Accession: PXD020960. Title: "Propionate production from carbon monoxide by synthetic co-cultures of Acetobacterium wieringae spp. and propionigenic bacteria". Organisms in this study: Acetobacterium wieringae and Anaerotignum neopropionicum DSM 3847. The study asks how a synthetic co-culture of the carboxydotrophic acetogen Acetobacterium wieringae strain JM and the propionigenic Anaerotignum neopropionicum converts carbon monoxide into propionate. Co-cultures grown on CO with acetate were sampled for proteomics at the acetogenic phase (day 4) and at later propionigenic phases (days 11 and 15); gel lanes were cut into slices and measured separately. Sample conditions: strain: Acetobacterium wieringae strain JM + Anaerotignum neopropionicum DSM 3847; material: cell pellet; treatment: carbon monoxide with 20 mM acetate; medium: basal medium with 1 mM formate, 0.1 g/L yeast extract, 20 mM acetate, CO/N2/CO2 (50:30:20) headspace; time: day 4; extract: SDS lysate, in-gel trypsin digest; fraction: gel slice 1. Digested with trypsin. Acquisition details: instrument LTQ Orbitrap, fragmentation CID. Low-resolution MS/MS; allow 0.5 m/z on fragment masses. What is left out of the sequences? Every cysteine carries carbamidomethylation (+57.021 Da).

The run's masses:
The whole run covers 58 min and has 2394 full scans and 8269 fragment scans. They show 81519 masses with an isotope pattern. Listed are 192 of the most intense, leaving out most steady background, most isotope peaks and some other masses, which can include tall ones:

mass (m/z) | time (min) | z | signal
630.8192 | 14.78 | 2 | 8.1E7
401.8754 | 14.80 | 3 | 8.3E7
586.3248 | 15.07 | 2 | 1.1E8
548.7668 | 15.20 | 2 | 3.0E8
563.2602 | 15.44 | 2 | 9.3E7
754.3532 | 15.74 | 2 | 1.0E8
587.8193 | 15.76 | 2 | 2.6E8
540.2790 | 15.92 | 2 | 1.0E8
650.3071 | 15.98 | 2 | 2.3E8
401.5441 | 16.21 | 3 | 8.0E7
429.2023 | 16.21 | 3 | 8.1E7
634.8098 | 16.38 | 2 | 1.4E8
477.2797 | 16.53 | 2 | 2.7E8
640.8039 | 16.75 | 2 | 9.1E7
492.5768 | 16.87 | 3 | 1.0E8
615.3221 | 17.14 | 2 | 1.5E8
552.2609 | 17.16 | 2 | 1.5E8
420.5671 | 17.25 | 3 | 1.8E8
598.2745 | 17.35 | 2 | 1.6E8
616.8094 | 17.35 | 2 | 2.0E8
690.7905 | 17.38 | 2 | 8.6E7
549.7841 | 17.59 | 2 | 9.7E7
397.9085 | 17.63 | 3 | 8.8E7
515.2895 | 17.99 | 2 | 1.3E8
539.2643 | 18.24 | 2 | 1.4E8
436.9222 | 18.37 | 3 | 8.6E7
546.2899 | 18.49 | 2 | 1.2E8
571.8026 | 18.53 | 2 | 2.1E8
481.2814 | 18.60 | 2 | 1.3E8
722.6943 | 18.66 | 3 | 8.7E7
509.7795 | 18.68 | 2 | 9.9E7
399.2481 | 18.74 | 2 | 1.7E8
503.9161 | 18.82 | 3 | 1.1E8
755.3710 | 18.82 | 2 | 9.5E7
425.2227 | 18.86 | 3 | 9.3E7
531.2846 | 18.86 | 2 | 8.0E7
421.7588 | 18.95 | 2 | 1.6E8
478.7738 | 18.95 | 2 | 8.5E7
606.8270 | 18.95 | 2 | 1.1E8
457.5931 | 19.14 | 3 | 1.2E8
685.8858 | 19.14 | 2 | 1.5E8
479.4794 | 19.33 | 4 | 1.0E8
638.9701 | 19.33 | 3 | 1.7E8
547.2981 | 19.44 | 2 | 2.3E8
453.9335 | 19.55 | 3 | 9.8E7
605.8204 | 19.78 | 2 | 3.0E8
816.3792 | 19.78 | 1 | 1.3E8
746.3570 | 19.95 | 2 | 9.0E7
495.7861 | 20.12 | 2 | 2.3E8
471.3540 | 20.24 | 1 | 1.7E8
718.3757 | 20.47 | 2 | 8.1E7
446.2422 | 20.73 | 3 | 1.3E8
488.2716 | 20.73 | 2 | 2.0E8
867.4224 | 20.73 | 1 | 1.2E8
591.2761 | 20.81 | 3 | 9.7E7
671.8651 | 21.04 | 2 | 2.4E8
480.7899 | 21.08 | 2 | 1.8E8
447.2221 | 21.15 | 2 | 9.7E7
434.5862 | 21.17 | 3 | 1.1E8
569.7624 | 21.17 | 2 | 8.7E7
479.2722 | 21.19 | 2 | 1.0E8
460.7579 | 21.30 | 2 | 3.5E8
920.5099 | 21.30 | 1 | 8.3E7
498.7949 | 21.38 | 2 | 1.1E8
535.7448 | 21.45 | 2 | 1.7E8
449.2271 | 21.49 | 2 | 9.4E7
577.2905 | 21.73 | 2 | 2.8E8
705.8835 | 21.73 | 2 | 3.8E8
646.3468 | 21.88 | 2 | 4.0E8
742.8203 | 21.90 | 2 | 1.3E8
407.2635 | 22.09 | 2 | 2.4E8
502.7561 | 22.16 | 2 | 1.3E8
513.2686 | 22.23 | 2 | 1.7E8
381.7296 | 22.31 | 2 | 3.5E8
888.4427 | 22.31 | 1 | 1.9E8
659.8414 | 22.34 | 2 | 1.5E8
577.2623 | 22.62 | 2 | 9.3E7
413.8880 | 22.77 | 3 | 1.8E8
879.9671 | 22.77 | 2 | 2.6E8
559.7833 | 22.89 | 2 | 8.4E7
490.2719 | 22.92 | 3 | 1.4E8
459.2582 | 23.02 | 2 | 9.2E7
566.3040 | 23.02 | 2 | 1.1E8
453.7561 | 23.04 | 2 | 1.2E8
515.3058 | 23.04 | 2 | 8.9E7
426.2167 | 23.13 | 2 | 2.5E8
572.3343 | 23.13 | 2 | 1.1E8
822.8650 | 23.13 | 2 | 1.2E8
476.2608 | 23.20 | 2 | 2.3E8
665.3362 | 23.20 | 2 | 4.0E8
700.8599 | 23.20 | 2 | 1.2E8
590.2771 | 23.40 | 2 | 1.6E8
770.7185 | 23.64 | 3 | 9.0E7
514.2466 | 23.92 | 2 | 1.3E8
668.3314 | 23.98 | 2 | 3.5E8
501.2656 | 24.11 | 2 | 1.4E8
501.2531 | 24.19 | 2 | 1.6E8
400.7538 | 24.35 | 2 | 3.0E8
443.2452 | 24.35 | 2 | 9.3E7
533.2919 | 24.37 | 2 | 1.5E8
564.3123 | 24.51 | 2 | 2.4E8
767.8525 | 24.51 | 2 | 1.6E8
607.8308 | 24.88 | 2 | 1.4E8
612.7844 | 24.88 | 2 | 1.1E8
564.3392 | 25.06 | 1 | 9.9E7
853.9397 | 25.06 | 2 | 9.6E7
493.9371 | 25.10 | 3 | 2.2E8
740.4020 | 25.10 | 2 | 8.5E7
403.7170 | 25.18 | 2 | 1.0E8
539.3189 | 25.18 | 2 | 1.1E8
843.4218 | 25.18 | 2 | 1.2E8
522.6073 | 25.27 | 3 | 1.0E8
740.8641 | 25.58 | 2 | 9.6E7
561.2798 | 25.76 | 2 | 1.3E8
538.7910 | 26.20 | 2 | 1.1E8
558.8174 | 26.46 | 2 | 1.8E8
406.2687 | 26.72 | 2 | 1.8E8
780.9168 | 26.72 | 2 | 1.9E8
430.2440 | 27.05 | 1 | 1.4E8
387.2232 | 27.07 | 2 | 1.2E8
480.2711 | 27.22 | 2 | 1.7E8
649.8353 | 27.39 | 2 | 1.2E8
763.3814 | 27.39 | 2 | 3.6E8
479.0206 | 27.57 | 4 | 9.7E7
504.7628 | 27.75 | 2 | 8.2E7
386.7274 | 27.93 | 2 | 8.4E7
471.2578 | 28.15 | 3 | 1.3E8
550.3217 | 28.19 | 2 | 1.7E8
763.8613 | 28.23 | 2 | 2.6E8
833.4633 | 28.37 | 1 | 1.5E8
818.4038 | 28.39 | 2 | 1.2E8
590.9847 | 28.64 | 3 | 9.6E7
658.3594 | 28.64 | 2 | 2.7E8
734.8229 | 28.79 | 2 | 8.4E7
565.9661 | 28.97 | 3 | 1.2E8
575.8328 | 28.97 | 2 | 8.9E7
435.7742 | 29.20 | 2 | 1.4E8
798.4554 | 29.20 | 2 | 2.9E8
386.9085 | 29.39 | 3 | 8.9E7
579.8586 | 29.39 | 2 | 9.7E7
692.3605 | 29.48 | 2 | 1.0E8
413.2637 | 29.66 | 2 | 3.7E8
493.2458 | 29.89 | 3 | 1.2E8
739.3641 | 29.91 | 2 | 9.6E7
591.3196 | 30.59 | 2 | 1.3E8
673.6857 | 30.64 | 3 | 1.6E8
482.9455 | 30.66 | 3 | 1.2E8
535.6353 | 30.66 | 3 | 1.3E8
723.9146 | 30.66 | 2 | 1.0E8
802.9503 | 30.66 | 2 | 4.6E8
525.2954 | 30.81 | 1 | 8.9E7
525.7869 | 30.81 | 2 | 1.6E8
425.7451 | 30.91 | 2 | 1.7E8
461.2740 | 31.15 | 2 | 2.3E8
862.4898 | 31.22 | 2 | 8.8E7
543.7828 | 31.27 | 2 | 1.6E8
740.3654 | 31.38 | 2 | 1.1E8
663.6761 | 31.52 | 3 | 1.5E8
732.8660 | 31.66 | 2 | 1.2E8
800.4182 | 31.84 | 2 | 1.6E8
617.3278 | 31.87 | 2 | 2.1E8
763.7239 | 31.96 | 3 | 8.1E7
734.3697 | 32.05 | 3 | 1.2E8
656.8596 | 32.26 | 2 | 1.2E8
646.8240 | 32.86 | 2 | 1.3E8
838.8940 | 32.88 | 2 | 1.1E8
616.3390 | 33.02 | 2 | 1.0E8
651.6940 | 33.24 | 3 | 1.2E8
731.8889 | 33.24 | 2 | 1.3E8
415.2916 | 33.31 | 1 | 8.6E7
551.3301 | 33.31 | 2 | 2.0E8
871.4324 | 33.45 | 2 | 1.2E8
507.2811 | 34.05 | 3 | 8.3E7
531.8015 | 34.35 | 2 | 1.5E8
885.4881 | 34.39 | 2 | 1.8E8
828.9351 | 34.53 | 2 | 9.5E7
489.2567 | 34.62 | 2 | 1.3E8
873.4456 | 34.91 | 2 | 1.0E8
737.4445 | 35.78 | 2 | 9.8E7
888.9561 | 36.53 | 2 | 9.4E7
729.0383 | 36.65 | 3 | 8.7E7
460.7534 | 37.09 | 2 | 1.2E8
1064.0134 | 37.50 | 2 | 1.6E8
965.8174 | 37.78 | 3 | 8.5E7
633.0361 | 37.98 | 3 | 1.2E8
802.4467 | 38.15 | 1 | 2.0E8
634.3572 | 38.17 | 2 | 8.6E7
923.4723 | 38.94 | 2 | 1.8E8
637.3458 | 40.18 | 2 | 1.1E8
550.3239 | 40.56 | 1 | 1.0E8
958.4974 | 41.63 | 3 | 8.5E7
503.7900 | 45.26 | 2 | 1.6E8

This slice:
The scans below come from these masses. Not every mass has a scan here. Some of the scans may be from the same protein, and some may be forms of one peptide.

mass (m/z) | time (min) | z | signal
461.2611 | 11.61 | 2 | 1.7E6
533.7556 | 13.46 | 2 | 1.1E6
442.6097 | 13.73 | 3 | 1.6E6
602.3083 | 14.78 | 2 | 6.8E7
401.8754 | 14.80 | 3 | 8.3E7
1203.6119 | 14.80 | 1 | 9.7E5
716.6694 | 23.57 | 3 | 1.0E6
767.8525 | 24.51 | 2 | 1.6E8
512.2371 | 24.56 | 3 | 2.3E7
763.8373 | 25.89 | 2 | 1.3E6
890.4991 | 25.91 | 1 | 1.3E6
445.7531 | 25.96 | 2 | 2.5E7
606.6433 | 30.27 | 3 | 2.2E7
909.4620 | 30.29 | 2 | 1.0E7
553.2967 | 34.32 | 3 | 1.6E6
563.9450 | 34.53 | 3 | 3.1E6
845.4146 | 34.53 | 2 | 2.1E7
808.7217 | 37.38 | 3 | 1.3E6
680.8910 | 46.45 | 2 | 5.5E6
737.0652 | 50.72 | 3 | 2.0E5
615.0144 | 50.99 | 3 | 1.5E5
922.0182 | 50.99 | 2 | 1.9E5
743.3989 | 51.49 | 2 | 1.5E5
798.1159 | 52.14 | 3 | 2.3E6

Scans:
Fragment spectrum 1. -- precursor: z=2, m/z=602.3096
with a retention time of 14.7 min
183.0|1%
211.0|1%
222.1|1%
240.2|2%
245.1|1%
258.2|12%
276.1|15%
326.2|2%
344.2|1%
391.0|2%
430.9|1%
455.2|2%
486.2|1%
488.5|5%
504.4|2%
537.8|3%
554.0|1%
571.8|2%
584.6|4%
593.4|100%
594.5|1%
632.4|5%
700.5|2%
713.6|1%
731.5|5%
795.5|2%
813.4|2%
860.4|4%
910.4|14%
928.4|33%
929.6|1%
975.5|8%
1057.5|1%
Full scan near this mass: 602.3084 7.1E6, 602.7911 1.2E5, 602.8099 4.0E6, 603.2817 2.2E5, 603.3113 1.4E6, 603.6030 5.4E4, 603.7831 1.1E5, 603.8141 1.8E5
Rank 1: EVDEVKIDEK
Estimated confidence: near certain, 99%
Assignments:
183.0|1% = unassigned
211.0|1% = unassigned
222.1|1% = unassigned
240.2|2% = unassigned
245.1|1% = unassigned
258.2|12% = y2-H2O
276.1|15% = y2
326.2|2% = unassigned
344.2|1% = unassigned
391.0|2% = unassigned
430.9|1% = unassigned
455.2|2% = unassigned
486.2|1% = unassigned
488.5|5% = y8++
504.4|2% = unassigned
537.8|3% = y9++
554.0|1% = unassigned
571.8|2% = unassigned
584.6|4% = unassigned
593.4|100% = prec-H2O++
594.5|1% = unassigned
632.4|5% = y5
700.5|2% = unassigned
713.6|1% = unassigned
731.5|5% = y6
795.5|2% = b7-H2O
813.4|2% = unassigned
860.4|4% = y7
910.4|14% = b8-H2O
928.4|33% = b8
929.6|1% = b8 iso1
975.5|8% = y8
1057.5|1% = unassigned

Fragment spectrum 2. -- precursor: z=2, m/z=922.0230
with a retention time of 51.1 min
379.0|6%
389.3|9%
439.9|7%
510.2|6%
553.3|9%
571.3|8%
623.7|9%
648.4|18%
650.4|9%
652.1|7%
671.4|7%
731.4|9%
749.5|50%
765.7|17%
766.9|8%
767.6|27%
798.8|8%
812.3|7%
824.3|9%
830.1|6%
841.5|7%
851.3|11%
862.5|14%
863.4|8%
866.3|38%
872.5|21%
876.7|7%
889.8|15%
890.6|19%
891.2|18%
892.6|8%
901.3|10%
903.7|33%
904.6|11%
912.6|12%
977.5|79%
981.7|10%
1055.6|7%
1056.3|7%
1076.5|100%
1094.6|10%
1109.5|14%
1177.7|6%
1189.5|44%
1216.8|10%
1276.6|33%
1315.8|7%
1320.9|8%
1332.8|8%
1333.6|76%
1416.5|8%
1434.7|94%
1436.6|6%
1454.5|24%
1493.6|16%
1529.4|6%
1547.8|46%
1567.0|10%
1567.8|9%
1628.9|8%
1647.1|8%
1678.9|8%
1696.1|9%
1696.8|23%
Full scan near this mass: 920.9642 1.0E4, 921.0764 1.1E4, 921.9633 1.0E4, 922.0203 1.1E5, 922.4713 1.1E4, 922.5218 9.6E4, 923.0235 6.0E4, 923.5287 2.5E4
Rank 1: VPVITGSLVDLTCVLEK
Estimated confidence: near certain, 99%
Assignments:
379.0|6% = unassigned
389.3|9% = y3
439.9|7% = unassigned
510.2|6% = b5
553.3|9% = unassigned
571.3|8% = unassigned
623.7|9% = unassigned
648.4|18% = y5
650.4|9% = unassigned
652.1|7% = unassigned
671.4|7% = unassigned
731.4|9% = y6-H2O
749.5|50% = y6
765.7|17% = unassigned
766.9|8% = unassigned
767.6|27% = b8
798.8|8% = unassigned
812.3|7% = unassigned
824.3|9% = y15++
830.1|6% = unassigned
841.5|7% = unassigned
851.3|11% = unassigned
862.5|14% = y7
863.4|8% = y7 iso1
866.3|38% = b9
872.5|21% = y16++
876.7|7% = unassigned
889.8|15% = unassigned
890.6|19% = unassigned
891.2|18% = unassigned
892.6|8% = unassigned
901.3|10% = unassigned
903.7|33% = unassigned
904.6|11% = unassigned
912.6|12% = unassigned
977.5|79% = y8
981.7|10% = b10
1055.6|7% = unassigned
1056.3|7% = unassigned
1076.5|100% = y9
1094.6|10% = b11
1109.5|14% = unassigned
1177.7|6% = b12-H2O
1189.5|44% = y10
1216.8|10% = unassigned
1276.6|33% = y11
1315.8|7% = y12-H2O
1320.9|8% = unassigned
1332.8|8% = unassigned
1333.6|76% = y12
1416.5|8% = unassigned
1434.7|94% = y13
1436.6|6% = b14-H2O
1454.5|24% = b14
1493.6|16% = unassigned
1529.4|6% = unassigned
1547.8|46% = y14
1567.0|10% = unassigned
1567.8|9% = unassigned
1628.9|8% = y15-H2O
1647.1|8% = y15
1678.9|8% = b16-H2O
1696.1|9% = unassigned
1696.8|23% = b16

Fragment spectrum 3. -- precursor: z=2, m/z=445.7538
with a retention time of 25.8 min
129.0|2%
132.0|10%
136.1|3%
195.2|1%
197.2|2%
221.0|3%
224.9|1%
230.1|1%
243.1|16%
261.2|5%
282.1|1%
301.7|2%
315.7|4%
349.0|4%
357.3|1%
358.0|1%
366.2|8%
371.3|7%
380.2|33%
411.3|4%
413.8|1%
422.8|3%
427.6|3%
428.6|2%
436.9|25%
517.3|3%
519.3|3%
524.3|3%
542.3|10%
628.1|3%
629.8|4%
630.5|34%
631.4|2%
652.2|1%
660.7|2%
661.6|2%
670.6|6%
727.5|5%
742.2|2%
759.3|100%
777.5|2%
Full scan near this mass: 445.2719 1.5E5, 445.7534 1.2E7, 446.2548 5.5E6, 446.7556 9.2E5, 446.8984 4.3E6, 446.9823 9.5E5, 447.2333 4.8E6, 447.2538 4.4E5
Rank 1: YGKPALEI
Estimated confidence: near certain, 99%
Assignments:
129.0|2% = unassigned
132.0|10% = y1
136.1|3% = unassigned
195.2|1% = unassigned
197.2|2% = unassigned
221.0|3% = b2
224.9|1% = unassigned
230.1|1% = unassigned
243.1|16% = y2-H2O
261.2|5% = y2
282.1|1% = unassigned
301.7|2% = unassigned
315.7|4% = unassigned
349.0|4% = b3
357.3|1% = unassigned
358.0|1% = unassigned
366.2|8% = unassigned
371.3|7% = unassigned
380.2|33% = b7++
411.3|4% = unassigned
413.8|1% = unassigned
422.8|3% = unassigned
427.6|3% = unassigned
428.6|2% = unassigned
436.9|25% = prec-H2O++
517.3|3% = b5
519.3|3% = unassigned
524.3|3% = y5-H2O
542.3|10% = y5
628.1|3% = unassigned
629.8|4% = unassigned
630.5|34% = b6
631.4|2% = b6 iso1
652.2|1% = unassigned
660.7|2% = unassigned
661.6|2% = unassigned
670.6|6% = y6
727.5|5% = y7
742.2|2% = unassigned
759.3|100% = b7
777.5|2% = unassigned

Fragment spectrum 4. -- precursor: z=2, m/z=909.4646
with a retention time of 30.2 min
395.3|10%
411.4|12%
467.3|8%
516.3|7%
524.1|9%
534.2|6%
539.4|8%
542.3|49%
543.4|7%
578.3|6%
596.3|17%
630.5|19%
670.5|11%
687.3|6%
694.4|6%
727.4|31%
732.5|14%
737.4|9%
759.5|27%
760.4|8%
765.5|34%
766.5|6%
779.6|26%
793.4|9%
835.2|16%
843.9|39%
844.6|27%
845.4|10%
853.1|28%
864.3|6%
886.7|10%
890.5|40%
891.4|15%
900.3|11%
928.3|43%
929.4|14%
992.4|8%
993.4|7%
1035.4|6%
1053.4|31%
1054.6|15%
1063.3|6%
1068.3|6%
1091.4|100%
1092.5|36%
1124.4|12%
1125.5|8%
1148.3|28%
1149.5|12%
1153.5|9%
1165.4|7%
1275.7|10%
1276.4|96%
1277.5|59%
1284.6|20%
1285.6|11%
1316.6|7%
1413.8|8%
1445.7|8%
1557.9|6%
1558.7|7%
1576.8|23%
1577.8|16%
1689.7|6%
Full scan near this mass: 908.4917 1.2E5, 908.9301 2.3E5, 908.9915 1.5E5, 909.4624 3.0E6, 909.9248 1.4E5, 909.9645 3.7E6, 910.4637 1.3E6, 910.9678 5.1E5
Against scan 3, the neutral mass is about 927.42 Da heavier. Shared peaks include that scan's y5, y6 and y7. Moved by the same mass, divided by the ion's charge: that scan's b2 to 1148.3 (b9 here), b3 to 1276.4 (b10 here), b6 to 1557.9 (b13 here), b7++ to 843.9 (b14++ here).
Rank 1: KIYECAYYGKPALEI
Estimated confidence: near certain, 99%
Assignments:
395.3|10% = unassigned
411.4|12% = unassigned
467.3|8% = unassigned
516.3|7% = b4-H2O
524.1|9% = y5-H2O
534.2|6% = b4
539.4|8% = unassigned
542.3|49% = y5
543.4|7% = y5 iso1
578.3|6% = unassigned
596.3|17% = unassigned
630.5|19% = unassigned
670.5|11% = y6
687.3|6% = b11++
694.4|6% = b5
727.4|31% = y7
732.5|14% = unassigned
737.4|9% = a6
759.5|27% = unassigned
760.4|8% = unassigned
765.5|34% = b6
766.5|6% = b6 iso1
779.6|26% = b13++
793.4|9% = unassigned
835.2|16% = unassigned
843.9|39% = b14++
844.6|27% = unassigned
845.4|10% = unassigned
853.1|28% = unassigned
864.3|6% = unassigned
886.7|10% = unassigned
890.5|40% = y8
891.4|15% = y8 iso1
900.3|11% = prec-H2O++
928.3|43% = b7
929.4|14% = b7 iso1
992.4|8% = unassigned
993.4|7% = unassigned
1035.4|6% = y9-H2O
1053.4|31% = y9
1054.6|15% = y9 iso1
1063.3|6% = a8
1068.3|6% = unassigned
1091.4|100% = b8
1092.5|36% = b8 iso1
1124.4|12% = y10
1125.5|8% = y10 iso1
1148.3|28% = b9
1149.5|12% = b9 iso1
1153.5|9% = unassigned
1165.4|7% = unassigned
1275.7|10% = unassigned
1276.4|96% = b10
1277.5|59% = b10 iso1
1284.6|20% = y11
1285.6|11% = y11 iso1
1316.6|7% = unassigned
1413.8|8% = y12
1445.7|8% = unassigned
1557.9|6% = b13
1558.7|7% = y13-H2O
1576.8|23% = y13
1577.8|16% = y13 iso1
1689.7|6% = y14

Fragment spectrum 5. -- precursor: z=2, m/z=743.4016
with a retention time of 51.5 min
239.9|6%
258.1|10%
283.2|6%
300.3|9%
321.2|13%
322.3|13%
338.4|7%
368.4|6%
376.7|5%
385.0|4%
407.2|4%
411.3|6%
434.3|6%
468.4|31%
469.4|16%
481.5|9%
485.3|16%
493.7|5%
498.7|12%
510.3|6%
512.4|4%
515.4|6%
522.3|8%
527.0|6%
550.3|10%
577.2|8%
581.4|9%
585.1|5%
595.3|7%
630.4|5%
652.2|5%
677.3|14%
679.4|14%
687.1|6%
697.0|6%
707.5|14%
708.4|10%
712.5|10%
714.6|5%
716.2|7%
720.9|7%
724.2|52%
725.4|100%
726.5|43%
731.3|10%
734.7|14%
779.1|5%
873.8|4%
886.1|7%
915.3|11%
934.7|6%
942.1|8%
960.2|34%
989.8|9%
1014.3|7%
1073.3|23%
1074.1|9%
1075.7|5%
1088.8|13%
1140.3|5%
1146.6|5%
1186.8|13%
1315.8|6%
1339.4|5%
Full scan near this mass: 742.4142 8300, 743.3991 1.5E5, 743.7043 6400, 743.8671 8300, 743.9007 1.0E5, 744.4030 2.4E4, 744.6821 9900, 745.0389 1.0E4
Rank 1: IGELLSFLDSYTK
Estimated confidence: very likely, 90%
Assignments:
239.9|6% = unassigned
258.1|10% = unassigned
283.2|6% = unassigned
300.3|9% = b3
321.2|13% = unassigned
322.3|13% = unassigned
338.4|7% = unassigned
368.4|6% = unassigned
376.7|5% = unassigned
385.0|4% = unassigned
407.2|4% = unassigned
411.3|6% = y3
434.3|6% = unassigned
468.4|31% = unassigned
469.4|16% = unassigned
481.5|9% = unassigned
485.3|16% = unassigned
493.7|5% = unassigned
498.7|12% = a5 or y4
510.3|6% = unassigned
512.4|4% = unassigned
515.4|6% = unassigned
522.3|8% = unassigned
527.0|6% = unassigned
550.3|10% = unassigned
577.2|8% = unassigned
581.4|9% = unassigned
585.1|5% = unassigned
595.3|7% = unassigned
630.4|5% = unassigned
652.2|5% = unassigned
677.3|14% = unassigned
679.4|14% = unassigned
687.1|6% = y12++
697.0|6% = unassigned
707.5|14% = unassigned
708.4|10% = unassigned
712.5|10% = unassigned
714.6|5% = unassigned
716.2|7% = unassigned
720.9|7% = unassigned
724.2|52% = unassigned
725.4|100% = unassigned
726.5|43% = unassigned
731.3|10% = unassigned
734.7|14% = prec-H2O++
779.1|5% = unassigned
873.8|4% = unassigned
886.1|7% = unassigned
915.3|11% = unassigned
934.7|6% = unassigned
942.1|8% = unassigned
960.2|34% = y8
989.8|9% = unassigned
1014.3|7% = unassigned
1073.3|23% = unassigned
1074.1|9% = unassigned
1075.7|5% = b10
1088.8|13% = unassigned
1140.3|5% = unassigned
1146.6|5% = unassigned
1186.8|13% = y10
1315.8|6% = y11
1339.4|5% = unassigned

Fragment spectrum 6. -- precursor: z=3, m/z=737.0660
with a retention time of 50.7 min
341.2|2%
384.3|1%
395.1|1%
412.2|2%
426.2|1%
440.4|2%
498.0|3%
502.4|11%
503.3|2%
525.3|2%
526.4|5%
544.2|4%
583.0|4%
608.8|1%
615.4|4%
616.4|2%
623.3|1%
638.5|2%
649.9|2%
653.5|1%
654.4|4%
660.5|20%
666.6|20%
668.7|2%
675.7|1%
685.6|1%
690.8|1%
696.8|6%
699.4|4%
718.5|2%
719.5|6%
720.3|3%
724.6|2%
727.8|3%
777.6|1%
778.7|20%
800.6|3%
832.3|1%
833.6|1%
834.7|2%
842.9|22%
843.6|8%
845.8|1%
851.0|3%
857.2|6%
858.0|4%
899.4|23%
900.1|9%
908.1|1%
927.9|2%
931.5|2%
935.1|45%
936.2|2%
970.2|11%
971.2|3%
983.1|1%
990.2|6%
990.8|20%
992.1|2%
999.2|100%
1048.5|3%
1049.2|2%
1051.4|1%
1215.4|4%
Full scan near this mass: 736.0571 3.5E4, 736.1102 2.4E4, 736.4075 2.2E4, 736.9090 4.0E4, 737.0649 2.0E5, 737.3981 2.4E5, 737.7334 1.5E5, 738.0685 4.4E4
Rank 1: IVQALEYDLIGDIKNEFTK
Estimated confidence: near certain, 99%
Assignments:
341.2|2% = unassigned
384.3|1% = unassigned
395.1|1% = unassigned
412.2|2% = b4
426.2|1% = unassigned
440.4|2% = y7++
498.0|3% = y8++
502.4|11% = unassigned
503.3|2% = unassigned
525.3|2% = b5
526.4|5% = y9++
544.2|4% = unassigned
583.0|4% = y10++
608.8|1% = unassigned
615.4|4% = unassigned
616.4|2% = unassigned
623.3|1% = unassigned
638.5|2% = unassigned
649.9|2% = unassigned
653.5|1% = unassigned
654.4|4% = b6
660.5|20% = y17-H2O+++
666.6|20% = y17+++
668.7|2% = unassigned
675.7|1% = unassigned
685.6|1% = unassigned
690.8|1% = unassigned
696.8|6% = y12++
699.4|4% = unassigned
718.5|2% = unassigned
719.5|6% = unassigned
720.3|3% = unassigned
724.6|2% = unassigned
727.8|3% = unassigned
777.6|1% = unassigned
778.7|20% = y13++
800.6|3% = unassigned
832.3|1% = unassigned
833.6|1% = unassigned
834.7|2% = unassigned
842.9|22% = y14++
843.6|8% = b15++
845.8|1% = unassigned
851.0|3% = unassigned
857.2|6% = unassigned
858.0|4% = unassigned
899.4|23% = unassigned
900.1|9% = unassigned
908.1|1% = unassigned
927.9|2% = unassigned
931.5|2% = unassigned
935.1|45% = y16++
936.2|2% = unassigned
970.2|11% = unassigned
971.2|3% = unassigned
983.1|1% = unassigned
990.2|6% = unassigned
990.8|20% = unassigned
992.1|2% = unassigned
999.2|100% = y17++
1048.5|3% = y18++
1049.2|2% = unassigned
1051.4|1% = unassigned
1215.4|4% = unassigned

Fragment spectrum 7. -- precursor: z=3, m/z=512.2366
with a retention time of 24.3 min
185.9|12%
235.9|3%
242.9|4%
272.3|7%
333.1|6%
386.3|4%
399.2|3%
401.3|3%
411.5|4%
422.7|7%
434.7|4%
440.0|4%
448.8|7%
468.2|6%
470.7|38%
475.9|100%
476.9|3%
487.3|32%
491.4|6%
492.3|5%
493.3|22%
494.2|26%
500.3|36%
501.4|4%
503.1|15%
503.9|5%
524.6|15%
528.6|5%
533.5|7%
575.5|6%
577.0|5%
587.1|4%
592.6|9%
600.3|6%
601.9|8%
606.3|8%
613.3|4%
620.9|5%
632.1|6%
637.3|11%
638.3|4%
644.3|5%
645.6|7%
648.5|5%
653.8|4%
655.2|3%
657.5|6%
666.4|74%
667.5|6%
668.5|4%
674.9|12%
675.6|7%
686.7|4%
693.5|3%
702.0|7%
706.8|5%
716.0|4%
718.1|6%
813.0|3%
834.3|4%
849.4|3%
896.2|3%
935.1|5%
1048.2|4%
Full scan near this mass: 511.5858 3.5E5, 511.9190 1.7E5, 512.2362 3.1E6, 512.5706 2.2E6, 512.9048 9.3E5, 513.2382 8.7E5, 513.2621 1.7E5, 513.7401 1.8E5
Rank 1: NAFEDPCTLTNPR
Estimated confidence: near certain, 99%
Assignments:
185.9|12% = b2
235.9|3% = unassigned
242.9|4% = unassigned
272.3|7% = y2
333.1|6% = b3
386.3|4% = y3
399.2|3% = unassigned
401.3|3% = unassigned
411.5|4% = unassigned
422.7|7% = unassigned
434.7|4% = unassigned
440.0|4% = unassigned
448.8|7% = unassigned
468.2|6% = unassigned
470.7|38% = y8-H2O++
475.9|100% = unassigned
476.9|3% = unassigned
487.3|32% = y4
491.4|6% = unassigned
492.3|5% = unassigned
493.3|22% = unassigned
494.2|26% = unassigned
500.3|36% = unassigned
501.4|4% = unassigned
503.1|15% = unassigned
503.9|5% = unassigned
524.6|15% = b9++
528.6|5% = unassigned
533.5|7% = unassigned
575.5|6% = unassigned
577.0|5% = unassigned
587.1|4% = unassigned
592.6|9% = unassigned
600.3|6% = y5
601.9|8% = y10++
606.3|8% = unassigned
613.3|4% = unassigned
620.9|5% = unassigned
632.1|6% = unassigned
637.3|11% = unassigned
638.3|4% = unassigned
644.3|5% = unassigned
645.6|7% = unassigned
648.5|5% = unassigned
653.8|4% = unassigned
655.2|3% = unassigned
657.5|6% = unassigned
666.4|74% = y11-H2O++
667.5|6% = unassigned
668.5|4% = unassigned
674.9|12% = unassigned
675.6|7% = unassigned
686.7|4% = unassigned
693.5|3% = unassigned
702.0|7% = unassigned
706.8|5% = unassigned
716.0|4% = unassigned
718.1|6% = unassigned
813.0|3% = unassigned
834.3|4% = b7
849.4|3% = unassigned
896.2|3% = unassigned
935.1|5% = unassigned
1048.2|4% = unassigned

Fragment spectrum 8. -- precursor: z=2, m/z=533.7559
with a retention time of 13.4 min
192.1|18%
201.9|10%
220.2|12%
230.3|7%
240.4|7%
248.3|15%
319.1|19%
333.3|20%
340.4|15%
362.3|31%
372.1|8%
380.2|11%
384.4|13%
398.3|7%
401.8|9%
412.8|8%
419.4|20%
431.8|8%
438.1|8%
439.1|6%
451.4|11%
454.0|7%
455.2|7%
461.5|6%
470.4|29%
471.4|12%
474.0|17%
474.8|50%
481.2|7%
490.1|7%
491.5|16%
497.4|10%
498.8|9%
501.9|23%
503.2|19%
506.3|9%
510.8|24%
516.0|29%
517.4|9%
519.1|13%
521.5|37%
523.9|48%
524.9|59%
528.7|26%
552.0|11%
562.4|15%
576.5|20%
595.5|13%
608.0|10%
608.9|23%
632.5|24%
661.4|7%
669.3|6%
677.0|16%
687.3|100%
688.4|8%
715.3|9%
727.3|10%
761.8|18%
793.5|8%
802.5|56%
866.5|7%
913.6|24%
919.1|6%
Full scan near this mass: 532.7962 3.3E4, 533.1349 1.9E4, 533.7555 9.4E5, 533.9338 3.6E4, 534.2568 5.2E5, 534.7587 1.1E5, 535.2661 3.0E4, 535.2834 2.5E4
Rank 1: YTDPVTNEK
Estimated confidence: very likely, 90%
Assignments:
192.1|18% = unassigned
201.9|10% = unassigned
220.2|12% = unassigned
230.3|7% = unassigned
240.4|7% = unassigned
248.3|15% = unassigned
319.1|19% = unassigned
333.3|20% = unassigned
340.4|15% = unassigned
362.3|31% = b3-H2O
372.1|8% = y3-H2O
380.2|11% = b3
384.4|13% = unassigned
398.3|7% = unassigned
401.8|9% = y7++
412.8|8% = unassigned
419.4|20% = unassigned
431.8|8% = unassigned
438.1|8% = unassigned
439.1|6% = unassigned
451.4|11% = unassigned
454.0|7% = unassigned
455.2|7% = unassigned
461.5|6% = unassigned
470.4|29% = unassigned
471.4|12% = unassigned
474.0|17% = unassigned
474.8|50% = unassigned
481.2|7% = unassigned
490.1|7% = unassigned
491.5|16% = y4
497.4|10% = unassigned
498.8|9% = unassigned
501.9|23% = unassigned
503.2|19% = unassigned
506.3|9% = unassigned
510.8|24% = unassigned
516.0|29% = unassigned
517.4|9% = unassigned
519.1|13% = unassigned
521.5|37% = unassigned
523.9|48% = unassigned
524.9|59% = prec-H2O++
528.7|26% = unassigned
552.0|11% = unassigned
562.4|15% = unassigned
576.5|20% = b5
595.5|13% = unassigned
608.0|10% = unassigned
608.9|23% = unassigned
632.5|24% = unassigned
661.4|7% = unassigned
669.3|6% = y6-H2O
677.0|16% = unassigned
687.3|100% = y6
688.4|8% = y6 iso1
715.3|9% = unassigned
727.3|10% = unassigned
761.8|18% = unassigned
793.5|8% = unassigned
802.5|56% = y7
866.5|7% = unassigned
913.6|24% = unassigned
919.1|6% = unassigned

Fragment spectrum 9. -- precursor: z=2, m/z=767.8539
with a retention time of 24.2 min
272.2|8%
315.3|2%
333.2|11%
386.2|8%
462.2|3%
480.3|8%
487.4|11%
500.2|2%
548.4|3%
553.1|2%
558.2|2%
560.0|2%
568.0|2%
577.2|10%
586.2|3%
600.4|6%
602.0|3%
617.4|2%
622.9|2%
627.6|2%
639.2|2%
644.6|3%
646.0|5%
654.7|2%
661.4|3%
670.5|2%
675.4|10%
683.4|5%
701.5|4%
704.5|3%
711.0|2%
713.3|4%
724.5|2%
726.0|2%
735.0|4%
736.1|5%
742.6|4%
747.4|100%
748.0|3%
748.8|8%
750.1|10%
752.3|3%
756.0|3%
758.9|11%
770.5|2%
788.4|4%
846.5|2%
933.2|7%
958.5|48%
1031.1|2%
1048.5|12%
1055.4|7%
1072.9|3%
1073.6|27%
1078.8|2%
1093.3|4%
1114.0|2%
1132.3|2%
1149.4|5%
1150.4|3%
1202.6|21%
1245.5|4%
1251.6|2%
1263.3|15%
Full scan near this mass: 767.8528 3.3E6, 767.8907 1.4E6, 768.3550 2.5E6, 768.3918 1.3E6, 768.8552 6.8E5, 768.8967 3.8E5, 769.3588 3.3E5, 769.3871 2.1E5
Same neutral mass as scan 7, in a different charge state and at about the same time. Recurring here: scan 7's b3, y2, y3, y4, y5 and y10++.
Rank 1: NAFEDPCTLTNPR
Estimated confidence: near certain, 99%
Assignments:
272.2|8% = y2
315.3|2% = unassigned
333.2|11% = b3
386.2|8% = y3
462.2|3% = b4
480.3|8% = unassigned
487.4|11% = y4
500.2|2% = unassigned
548.4|3% = unassigned
553.1|2% = unassigned
558.2|2% = unassigned
560.0|2% = unassigned
568.0|2% = unassigned
577.2|10% = b5
586.2|3% = unassigned
600.4|6% = y5
602.0|3% = y10++
617.4|2% = unassigned
622.9|2% = unassigned
627.6|2% = unassigned
639.2|2% = unassigned
644.6|3% = unassigned
646.0|5% = unassigned
654.7|2% = unassigned
661.4|3% = unassigned
670.5|2% = unassigned
675.4|10% = y11++
683.4|5% = y6-H2O
701.5|4% = y6
704.5|3% = unassigned
711.0|2% = unassigned
713.3|4% = unassigned
724.5|2% = unassigned
726.0|2% = unassigned
735.0|4% = unassigned
736.1|5% = unassigned
742.6|4% = unassigned
747.4|100% = unassigned
748.0|3% = unassigned
748.8|8% = unassigned
750.1|10% = unassigned
752.3|3% = unassigned
756.0|3% = unassigned
758.9|11% = prec-H2O++
770.5|2% = unassigned
788.4|4% = unassigned
846.5|2% = unassigned
933.2|7% = unassigned
958.5|48% = y8
1031.1|2% = unassigned
1048.5|12% = b9
1055.4|7% = y9-H2O
1072.9|3% = unassigned
1073.6|27% = y9
1078.8|2% = unassigned
1093.3|4% = unassigned
1114.0|2% = unassigned
1132.3|2% = unassigned
1149.4|5% = b10
1150.4|3% = b10 iso1
1202.6|21% = y10
1245.5|4% = b11-H2O
1251.6|2% = unassigned
1263.3|15% = unassigned

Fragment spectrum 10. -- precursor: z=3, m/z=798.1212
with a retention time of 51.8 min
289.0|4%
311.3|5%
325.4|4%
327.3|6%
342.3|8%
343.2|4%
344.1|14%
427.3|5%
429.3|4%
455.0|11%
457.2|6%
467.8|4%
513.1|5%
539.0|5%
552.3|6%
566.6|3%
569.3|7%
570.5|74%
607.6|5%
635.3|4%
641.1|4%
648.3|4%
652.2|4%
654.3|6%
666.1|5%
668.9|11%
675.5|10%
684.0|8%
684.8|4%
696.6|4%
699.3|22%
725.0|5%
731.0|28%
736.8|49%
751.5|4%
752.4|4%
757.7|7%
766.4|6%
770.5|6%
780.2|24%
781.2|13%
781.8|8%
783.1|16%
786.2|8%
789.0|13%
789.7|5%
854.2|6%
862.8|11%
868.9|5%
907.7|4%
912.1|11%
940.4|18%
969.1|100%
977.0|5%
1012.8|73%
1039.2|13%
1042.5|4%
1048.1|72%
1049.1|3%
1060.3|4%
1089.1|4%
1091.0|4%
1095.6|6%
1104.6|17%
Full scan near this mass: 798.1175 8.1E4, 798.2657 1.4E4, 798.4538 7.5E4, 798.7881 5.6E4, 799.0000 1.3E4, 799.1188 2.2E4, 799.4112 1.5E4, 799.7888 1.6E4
Rank 1: not identified

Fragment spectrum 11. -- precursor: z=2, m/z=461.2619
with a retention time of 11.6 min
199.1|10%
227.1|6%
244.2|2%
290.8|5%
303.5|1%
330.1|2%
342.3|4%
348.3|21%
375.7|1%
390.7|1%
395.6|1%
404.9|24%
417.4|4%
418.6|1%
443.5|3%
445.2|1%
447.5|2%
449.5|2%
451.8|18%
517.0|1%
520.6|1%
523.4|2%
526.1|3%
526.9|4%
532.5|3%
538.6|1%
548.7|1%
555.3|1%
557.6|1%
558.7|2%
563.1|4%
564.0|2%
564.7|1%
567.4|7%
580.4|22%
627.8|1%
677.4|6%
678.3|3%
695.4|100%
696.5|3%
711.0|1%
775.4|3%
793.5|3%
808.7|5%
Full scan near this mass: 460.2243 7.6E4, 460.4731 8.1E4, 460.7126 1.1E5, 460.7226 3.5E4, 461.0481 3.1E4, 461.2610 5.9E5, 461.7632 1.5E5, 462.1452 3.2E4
Rank 1: IIDYNRK
Estimated confidence: near certain, 99%
Assignments:
199.1|10% = a2
227.1|6% = b2
244.2|2% = unassigned
290.8|5% = y4++
303.5|1% = unassigned
330.1|2% = unassigned
342.3|4% = b3
348.3|21% = y5++
375.7|1% = unassigned
390.7|1% = unassigned
395.6|1% = unassigned
404.9|24% = y6++
417.4|4% = y3
418.6|1% = y3 iso1
443.5|3% = unassigned
445.2|1% = unassigned
447.5|2% = unassigned
449.5|2% = unassigned
451.8|18% = unassigned
517.0|1% = unassigned
520.6|1% = unassigned
523.4|2% = unassigned
526.1|3% = unassigned
526.9|4% = unassigned
532.5|3% = unassigned
538.6|1% = unassigned
548.7|1% = unassigned
555.3|1% = unassigned
557.6|1% = unassigned
558.7|2% = unassigned
563.1|4% = unassigned
564.0|2% = unassigned
564.7|1% = unassigned
567.4|7% = unassigned
580.4|22% = y4
627.8|1% = unassigned
677.4|6% = y5-H2O
678.3|3% = unassigned
695.4|100% = y5
696.5|3% = y5 iso1
711.0|1% = unassigned
775.4|3% = b6
793.5|3% = unassigned
808.7|5% = y6

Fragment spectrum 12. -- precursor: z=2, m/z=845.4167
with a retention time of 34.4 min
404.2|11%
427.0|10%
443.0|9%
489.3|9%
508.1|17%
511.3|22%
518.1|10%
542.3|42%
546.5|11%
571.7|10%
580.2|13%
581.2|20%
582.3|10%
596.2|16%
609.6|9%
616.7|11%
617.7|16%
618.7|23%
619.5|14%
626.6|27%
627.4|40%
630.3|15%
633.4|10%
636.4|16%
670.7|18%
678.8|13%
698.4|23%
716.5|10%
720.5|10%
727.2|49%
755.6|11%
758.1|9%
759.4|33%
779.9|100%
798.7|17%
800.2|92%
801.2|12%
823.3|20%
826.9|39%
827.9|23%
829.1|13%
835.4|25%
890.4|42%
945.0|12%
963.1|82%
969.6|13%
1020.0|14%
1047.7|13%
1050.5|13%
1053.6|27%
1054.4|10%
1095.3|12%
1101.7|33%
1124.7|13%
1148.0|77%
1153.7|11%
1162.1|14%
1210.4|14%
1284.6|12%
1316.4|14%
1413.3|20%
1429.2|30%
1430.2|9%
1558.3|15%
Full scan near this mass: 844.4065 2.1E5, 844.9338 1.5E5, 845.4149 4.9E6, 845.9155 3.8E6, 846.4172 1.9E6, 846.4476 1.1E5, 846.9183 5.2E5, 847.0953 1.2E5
Relative to scan 4, the neutral mass is about 128.10 Da lighter. Shared peaks include scan 4's y5, y7, y8, y9, y10, y11 and y12. Shifted by that mass: that scan's b7 to 800.2 (b6 here), b8 to 963.1 (b7 here).
Rank 1: IYECAYYGKPALEI
Estimated confidence: near certain, 99%
Assignments:
404.2|11% = unassigned
427.0|10% = unassigned
443.0|9% = unassigned
489.3|9% = unassigned
508.1|17% = unassigned
511.3|22% = unassigned
518.1|10% = unassigned
542.3|42% = y5
546.5|11% = unassigned
571.7|10% = unassigned
580.2|13% = unassigned
581.2|20% = unassigned
582.3|10% = unassigned
596.2|16% = unassigned
609.6|9% = unassigned
616.7|11% = unassigned
617.7|16% = unassigned
618.7|23% = unassigned
619.5|14% = unassigned
626.6|27% = unassigned
627.4|40% = unassigned
630.3|15% = unassigned
633.4|10% = unassigned
636.4|16% = unassigned
670.7|18% = unassigned
678.8|13% = unassigned
698.4|23% = unassigned
716.5|10% = unassigned
720.5|10% = unassigned
727.2|49% = y7
755.6|11% = unassigned
758.1|9% = unassigned
759.4|33% = unassigned
779.9|100% = b13++ or y13-H2O++
798.7|17% = unassigned
800.2|92% = b6
801.2|12% = b6 iso1
823.3|20% = unassigned
826.9|39% = unassigned
827.9|23% = unassigned
829.1|13% = unassigned
835.4|25% = unassigned
890.4|42% = y8
945.0|12% = unassigned
963.1|82% = b7
969.6|13% = unassigned
1020.0|14% = unassigned
1047.7|13% = unassigned
1050.5|13% = unassigned
1053.6|27% = y9
1054.4|10% = y9 iso1
1095.3|12% = unassigned
1101.7|33% = unassigned
1124.7|13% = y10
1148.0|77% = unassigned
1153.7|11% = unassigned
1162.1|14% = unassigned
1210.4|14% = unassigned
1284.6|12% = y11
1316.4|14% = b11
1413.3|20% = y12
1429.2|30% = unassigned
1430.2|9% = unassigned
1558.3|15% = unassigned

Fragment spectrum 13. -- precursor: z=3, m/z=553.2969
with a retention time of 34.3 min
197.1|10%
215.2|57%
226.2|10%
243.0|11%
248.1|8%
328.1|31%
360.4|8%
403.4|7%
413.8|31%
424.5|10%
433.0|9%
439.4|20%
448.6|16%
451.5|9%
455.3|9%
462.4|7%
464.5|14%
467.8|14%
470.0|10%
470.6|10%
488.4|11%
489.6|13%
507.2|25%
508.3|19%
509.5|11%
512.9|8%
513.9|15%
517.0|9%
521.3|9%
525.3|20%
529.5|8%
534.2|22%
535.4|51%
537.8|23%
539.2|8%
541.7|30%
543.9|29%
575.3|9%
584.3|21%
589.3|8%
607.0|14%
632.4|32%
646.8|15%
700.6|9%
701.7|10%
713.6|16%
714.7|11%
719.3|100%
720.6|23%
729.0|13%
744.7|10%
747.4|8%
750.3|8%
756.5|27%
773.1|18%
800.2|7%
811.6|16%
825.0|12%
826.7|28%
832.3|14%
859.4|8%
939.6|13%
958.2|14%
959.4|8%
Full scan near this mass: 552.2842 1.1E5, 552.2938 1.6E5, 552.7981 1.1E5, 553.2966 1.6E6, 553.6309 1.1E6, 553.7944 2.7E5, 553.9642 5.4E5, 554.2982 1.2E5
Rank 1: GKDGLIEILSGDQANK
Estimated confidence: very likely, 90%
Assignments:
197.1|10% = unassigned
215.2|57% = unassigned
226.2|10% = unassigned
243.0|11% = unassigned
248.1|8% = unassigned
328.1|31% = unassigned
360.4|8% = unassigned
403.4|7% = unassigned
413.8|31% = b8++
424.5|10% = unassigned
433.0|9% = unassigned
439.4|20% = unassigned
448.6|16% = unassigned
451.5|9% = unassigned
455.3|9% = unassigned
462.4|7% = unassigned
464.5|14% = unassigned
467.8|14% = unassigned
470.0|10% = unassigned
470.6|10% = b9++
488.4|11% = unassigned
489.6|13% = unassigned
507.2|25% = unassigned
508.3|19% = unassigned
509.5|11% = unassigned
512.9|8% = unassigned
513.9|15% = b10++
517.0|9% = unassigned
521.3|9% = unassigned
525.3|20% = unassigned
529.5|8% = unassigned
534.2|22% = unassigned
535.4|51% = unassigned
537.8|23% = unassigned
539.2|8% = unassigned
541.7|30% = unassigned
543.9|29% = unassigned
575.3|9% = y5
584.3|21% = b6
589.3|8% = unassigned
607.0|14% = unassigned
632.4|32% = y6
646.8|15% = unassigned
700.6|9% = unassigned
701.7|10% = unassigned
713.6|16% = b7
714.7|11% = unassigned
719.3|100% = y7
720.6|23% = unassigned
729.0|13% = unassigned
744.7|10% = unassigned
747.4|8% = unassigned
750.3|8% = unassigned
756.5|27% = b15++
773.1|18% = unassigned
800.2|7% = unassigned
811.6|16% = unassigned
825.0|12% = unassigned
826.7|28% = b8
832.3|14% = unassigned
859.4|8% = unassigned
939.6|13% = b9
958.2|14% = unassigned
959.4|8% = unassigned

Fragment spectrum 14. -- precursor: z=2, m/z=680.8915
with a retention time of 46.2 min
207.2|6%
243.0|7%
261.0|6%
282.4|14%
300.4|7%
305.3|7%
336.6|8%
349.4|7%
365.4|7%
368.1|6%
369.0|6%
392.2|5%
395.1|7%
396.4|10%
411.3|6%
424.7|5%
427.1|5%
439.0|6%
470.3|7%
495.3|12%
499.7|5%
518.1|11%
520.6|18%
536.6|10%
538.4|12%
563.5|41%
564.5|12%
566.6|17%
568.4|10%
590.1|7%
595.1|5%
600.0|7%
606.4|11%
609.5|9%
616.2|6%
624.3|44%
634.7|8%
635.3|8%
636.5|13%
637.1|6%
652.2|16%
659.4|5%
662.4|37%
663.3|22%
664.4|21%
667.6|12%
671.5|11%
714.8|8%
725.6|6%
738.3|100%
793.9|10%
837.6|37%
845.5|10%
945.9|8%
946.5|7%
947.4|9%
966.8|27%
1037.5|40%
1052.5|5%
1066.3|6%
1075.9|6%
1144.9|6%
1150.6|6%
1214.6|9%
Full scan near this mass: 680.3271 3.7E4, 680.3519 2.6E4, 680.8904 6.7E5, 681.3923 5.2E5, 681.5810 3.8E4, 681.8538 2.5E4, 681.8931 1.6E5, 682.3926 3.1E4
Rank 1: IPIAEVVDYITK
Estimated confidence: near certain, 99%
Assignments:
207.2|6% = unassigned
243.0|7% = unassigned
261.0|6% = unassigned
282.4|14% = unassigned
300.4|7% = unassigned
305.3|7% = unassigned
336.6|8% = unassigned
349.4|7% = unassigned
365.4|7% = unassigned
368.1|6% = unassigned
369.0|6% = unassigned
392.2|5% = unassigned
395.1|7% = unassigned
396.4|10% = unassigned
411.3|6% = unassigned
424.7|5% = unassigned
427.1|5% = unassigned
439.0|6% = unassigned
470.3|7% = unassigned
495.3|12% = unassigned
499.7|5% = unassigned
518.1|11% = unassigned
520.6|18% = unassigned
536.6|10% = unassigned
538.4|12% = unassigned
563.5|41% = unassigned
564.5|12% = unassigned
566.6|17% = unassigned
568.4|10% = unassigned
590.1|7% = unassigned
595.1|5% = unassigned
600.0|7% = unassigned
606.4|11% = unassigned
609.5|9% = unassigned
616.2|6% = unassigned
624.3|44% = y11++
634.7|8% = unassigned
635.3|8% = unassigned
636.5|13% = unassigned
637.1|6% = unassigned
652.2|16% = unassigned
659.4|5% = unassigned
662.4|37% = unassigned
663.3|22% = unassigned
664.4|21% = unassigned
667.6|12% = unassigned
671.5|11% = unassigned
714.8|8% = unassigned
725.6|6% = unassigned
738.3|100% = y6
793.9|10% = unassigned
837.6|37% = y7
845.5|10% = unassigned
945.9|8% = unassigned
946.5|7% = unassigned
947.4|9% = unassigned
966.8|27% = y8
1037.5|40% = y9
1052.5|5% = unassigned
1066.3|6% = unassigned
1075.9|6% = unassigned
1144.9|6% = unassigned
1150.6|6% = unassigned
1214.6|9% = b11

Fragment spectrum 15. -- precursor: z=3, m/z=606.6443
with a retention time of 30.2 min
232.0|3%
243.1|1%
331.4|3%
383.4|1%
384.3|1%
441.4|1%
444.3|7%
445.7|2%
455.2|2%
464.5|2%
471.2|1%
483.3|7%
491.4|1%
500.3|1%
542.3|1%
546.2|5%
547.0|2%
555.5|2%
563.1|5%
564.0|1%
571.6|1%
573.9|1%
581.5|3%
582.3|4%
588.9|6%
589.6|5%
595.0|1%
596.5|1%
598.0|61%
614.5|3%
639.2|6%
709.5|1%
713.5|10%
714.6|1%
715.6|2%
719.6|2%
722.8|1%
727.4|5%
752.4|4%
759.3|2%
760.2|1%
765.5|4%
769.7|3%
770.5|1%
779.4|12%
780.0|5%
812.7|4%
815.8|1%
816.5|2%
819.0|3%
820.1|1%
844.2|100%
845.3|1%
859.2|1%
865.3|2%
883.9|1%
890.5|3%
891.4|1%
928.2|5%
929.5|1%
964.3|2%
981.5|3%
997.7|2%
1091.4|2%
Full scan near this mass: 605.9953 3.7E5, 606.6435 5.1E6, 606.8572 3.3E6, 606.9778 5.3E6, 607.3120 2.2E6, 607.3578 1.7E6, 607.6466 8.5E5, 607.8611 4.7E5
The same neutral mass as scan 4, in a different charge state and at about the same time. Recurring here: scan 4's b6, b7, b8, b13++, b14++, y7 and y8.
Rank 1: KIYECAYYGKPALEI
Estimated confidence: near certain, 99%
Assignments:
232.0|3% = unassigned
243.1|1% = unassigned
331.4|3% = unassigned
383.4|1% = unassigned
384.3|1% = unassigned
441.4|1% = unassigned
444.3|7% = unassigned
445.7|2% = unassigned
455.2|2% = unassigned
464.5|2% = unassigned
471.2|1% = unassigned
483.3|7% = unassigned
491.4|1% = unassigned
500.3|1% = unassigned
542.3|1% = unassigned
546.2|5% = b8++
547.0|2% = unassigned
555.5|2% = unassigned
563.1|5% = unassigned
564.0|1% = unassigned
571.6|1% = unassigned
573.9|1% = unassigned
581.5|3% = unassigned
582.3|4% = unassigned
588.9|6% = unassigned
589.6|5% = unassigned
595.0|1% = unassigned
596.5|1% = unassigned
598.0|61% = unassigned
614.5|3% = unassigned
639.2|6% = unassigned
709.5|1% = unassigned
713.5|10% = b12-H2O++
714.6|1% = unassigned
715.6|2% = unassigned
719.6|2% = unassigned
722.8|1% = unassigned
727.4|5% = y7
752.4|4% = unassigned
759.3|2% = unassigned
760.2|1% = unassigned
765.5|4% = b6
769.7|3% = unassigned
770.5|1% = unassigned
779.4|12% = b13++
780.0|5% = unassigned
812.7|4% = unassigned
815.8|1% = unassigned
816.5|2% = unassigned
819.0|3% = unassigned
820.1|1% = unassigned
844.2|100% = b14++
845.3|1% = unassigned
859.2|1% = unassigned
865.3|2% = unassigned
883.9|1% = unassigned
890.5|3% = y8
891.4|1% = y8 iso1
928.2|5% = b7
929.5|1% = unassigned
964.3|2% = unassigned
981.5|3% = unassigned
997.7|2% = unassigned
1091.4|2% = b8

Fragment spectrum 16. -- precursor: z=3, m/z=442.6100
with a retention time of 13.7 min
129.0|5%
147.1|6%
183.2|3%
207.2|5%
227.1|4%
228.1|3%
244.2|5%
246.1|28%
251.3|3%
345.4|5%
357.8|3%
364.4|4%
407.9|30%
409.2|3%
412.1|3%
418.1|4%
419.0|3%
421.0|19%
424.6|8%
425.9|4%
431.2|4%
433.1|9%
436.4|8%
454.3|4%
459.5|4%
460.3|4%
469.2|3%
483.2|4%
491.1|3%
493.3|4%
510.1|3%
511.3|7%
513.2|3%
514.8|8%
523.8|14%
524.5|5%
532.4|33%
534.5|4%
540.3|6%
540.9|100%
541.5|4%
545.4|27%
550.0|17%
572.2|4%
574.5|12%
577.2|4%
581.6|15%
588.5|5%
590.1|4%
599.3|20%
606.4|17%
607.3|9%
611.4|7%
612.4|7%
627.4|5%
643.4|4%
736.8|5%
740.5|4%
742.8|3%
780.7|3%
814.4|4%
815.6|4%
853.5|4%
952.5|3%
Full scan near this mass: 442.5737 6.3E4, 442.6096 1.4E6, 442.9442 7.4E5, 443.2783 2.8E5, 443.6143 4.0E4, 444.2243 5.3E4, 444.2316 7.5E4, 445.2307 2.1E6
Rank 1: KVIISAPAKGDVK
Estimated confidence: near certain, 99%
Assignments:
129.0|5% = unassigned
147.1|6% = y1
183.2|3% = unassigned
207.2|5% = unassigned
227.1|4% = unassigned
228.1|3% = unassigned
244.2|5% = unassigned
246.1|28% = y2
251.3|3% = unassigned
345.4|5% = unassigned
357.8|3% = y7++
364.4|4% = unassigned
407.9|30% = unassigned
409.2|3% = unassigned
412.1|3% = unassigned
418.1|4% = y4
419.0|3% = unassigned
421.0|19% = unassigned
424.6|8% = unassigned
425.9|4% = unassigned
431.2|4% = unassigned
433.1|9% = unassigned
436.4|8% = unassigned
454.3|4% = b4
459.5|4% = unassigned
460.3|4% = unassigned
469.2|3% = unassigned
483.2|4% = b10++
491.1|3% = unassigned
493.3|4% = y10++
510.1|3% = unassigned
511.3|7% = unassigned
513.2|3% = unassigned
514.8|8% = unassigned
523.8|14% = unassigned
524.5|5% = unassigned
532.4|33% = unassigned
534.5|4% = unassigned
540.3|6% = unassigned
540.9|100% = b11++
541.5|4% = unassigned
545.4|27% = unassigned
550.0|17% = y11++
572.2|4% = unassigned
574.5|12% = unassigned
577.2|4% = unassigned
581.6|15% = b12-H2O++
588.5|5% = unassigned
590.1|4% = unassigned
599.3|20% = y12++
606.4|17% = unassigned
607.3|9% = unassigned
611.4|7% = unassigned
612.4|7% = b6
627.4|5% = unassigned
643.4|4% = unassigned
736.8|5% = unassigned
740.5|4% = unassigned
742.8|3% = unassigned
780.7|3% = unassigned
814.4|4% = unassigned
815.6|4% = unassigned
853.5|4% = unassigned
952.5|3% = unassigned

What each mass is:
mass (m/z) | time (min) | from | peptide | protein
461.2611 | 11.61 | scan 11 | IIDYNRK | Iron-containing alcohol dehydrogenase (A0A5D0WWM4)
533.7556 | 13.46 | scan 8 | YTDPVTNEK | glyQS
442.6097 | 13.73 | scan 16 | KVIISAPAKGDVK | gap
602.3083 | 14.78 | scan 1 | EVDEVKIDEK | Iron-containing alcohol dehydrogenase (A0A5D0WWM4)
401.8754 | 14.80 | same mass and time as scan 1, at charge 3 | EVDEVKIDEK | Iron-containing alcohol dehydrogenase (A0A5D0WWM4)
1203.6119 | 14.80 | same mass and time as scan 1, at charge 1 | EVDEVKIDEK | Iron-containing alcohol dehydrogenase (A0A5D0WWM4)
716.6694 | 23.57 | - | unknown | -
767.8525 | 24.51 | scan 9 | NAFEDPCTLTNPR | Iron-containing alcohol dehydrogenase (A0A5D0WWM4)
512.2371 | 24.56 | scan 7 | NAFEDPCTLTNPR | Iron-containing alcohol dehydrogenase (A0A5D0WWM4)
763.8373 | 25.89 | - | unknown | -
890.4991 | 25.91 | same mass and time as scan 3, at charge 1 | YGKPALEI | Iron-containing alcohol dehydrogenase (A0A5D0WWM4)
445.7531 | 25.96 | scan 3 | YGKPALEI | Iron-containing alcohol dehydrogenase (A0A5D0WWM4)
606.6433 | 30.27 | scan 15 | KIYECAYYGKPALEI | Iron-containing alcohol dehydrogenase (A0A5D0WWM4)
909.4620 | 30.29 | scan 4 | KIYECAYYGKPALEI | Iron-containing alcohol dehydrogenase (A0A5D0WWM4)
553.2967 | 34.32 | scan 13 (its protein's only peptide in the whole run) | GKDGLIEILSGDQANK | Asp23/Gls24 family envelope stress response protein (A0A1F2PHB5) (rests on one peptide)
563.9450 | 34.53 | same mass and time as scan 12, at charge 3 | IYECAYYGKPALEI | Iron-containing alcohol dehydrogenase (A0A5D0WWM4)
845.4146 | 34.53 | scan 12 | IYECAYYGKPALEI | Iron-containing alcohol dehydrogenase (A0A5D0WWM4)
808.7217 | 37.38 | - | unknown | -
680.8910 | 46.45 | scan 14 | IPIAEVVDYITK | glyQS
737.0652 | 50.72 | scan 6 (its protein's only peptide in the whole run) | IVQALEYDLIGDIKNEFTK | rimO (rests on one peptide)
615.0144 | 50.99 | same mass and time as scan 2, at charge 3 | VPVITGSLVDLTCVLEK | gap
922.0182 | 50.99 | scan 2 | VPVITGSLVDLTCVLEK | gap
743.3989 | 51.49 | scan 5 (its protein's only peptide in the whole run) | IGELLSFLDSYTK | Bacteriohemerythrin (A0A1F2PGF2) (rests on one peptide)
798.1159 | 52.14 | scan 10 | unknown | -

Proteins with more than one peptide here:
- Scans 1, 3, 4, 7, 9, 11, 12 and 15: 6 peptides of Iron-containing alcohol dehydrogenase (FXB42_01820, A0A5D0WWM4). These scans cover residues 287-293, 329-338, 350-362 and 371-385 of its 385 residues.
- Scans 2 and 16: 2 peptides of Glyceraldehyde-3-phosphate dehydrogenase (gap, A0A5D0WNV3). These scans cover residues 117-129 and 234-250 of its 334 residues.
- Scans 8 and 14: 2 peptides of Glycine--tRNA ligase (glyQS, A0A1F2PF44). These scans cover residues 314-322 and 449-460 of its 464 residues.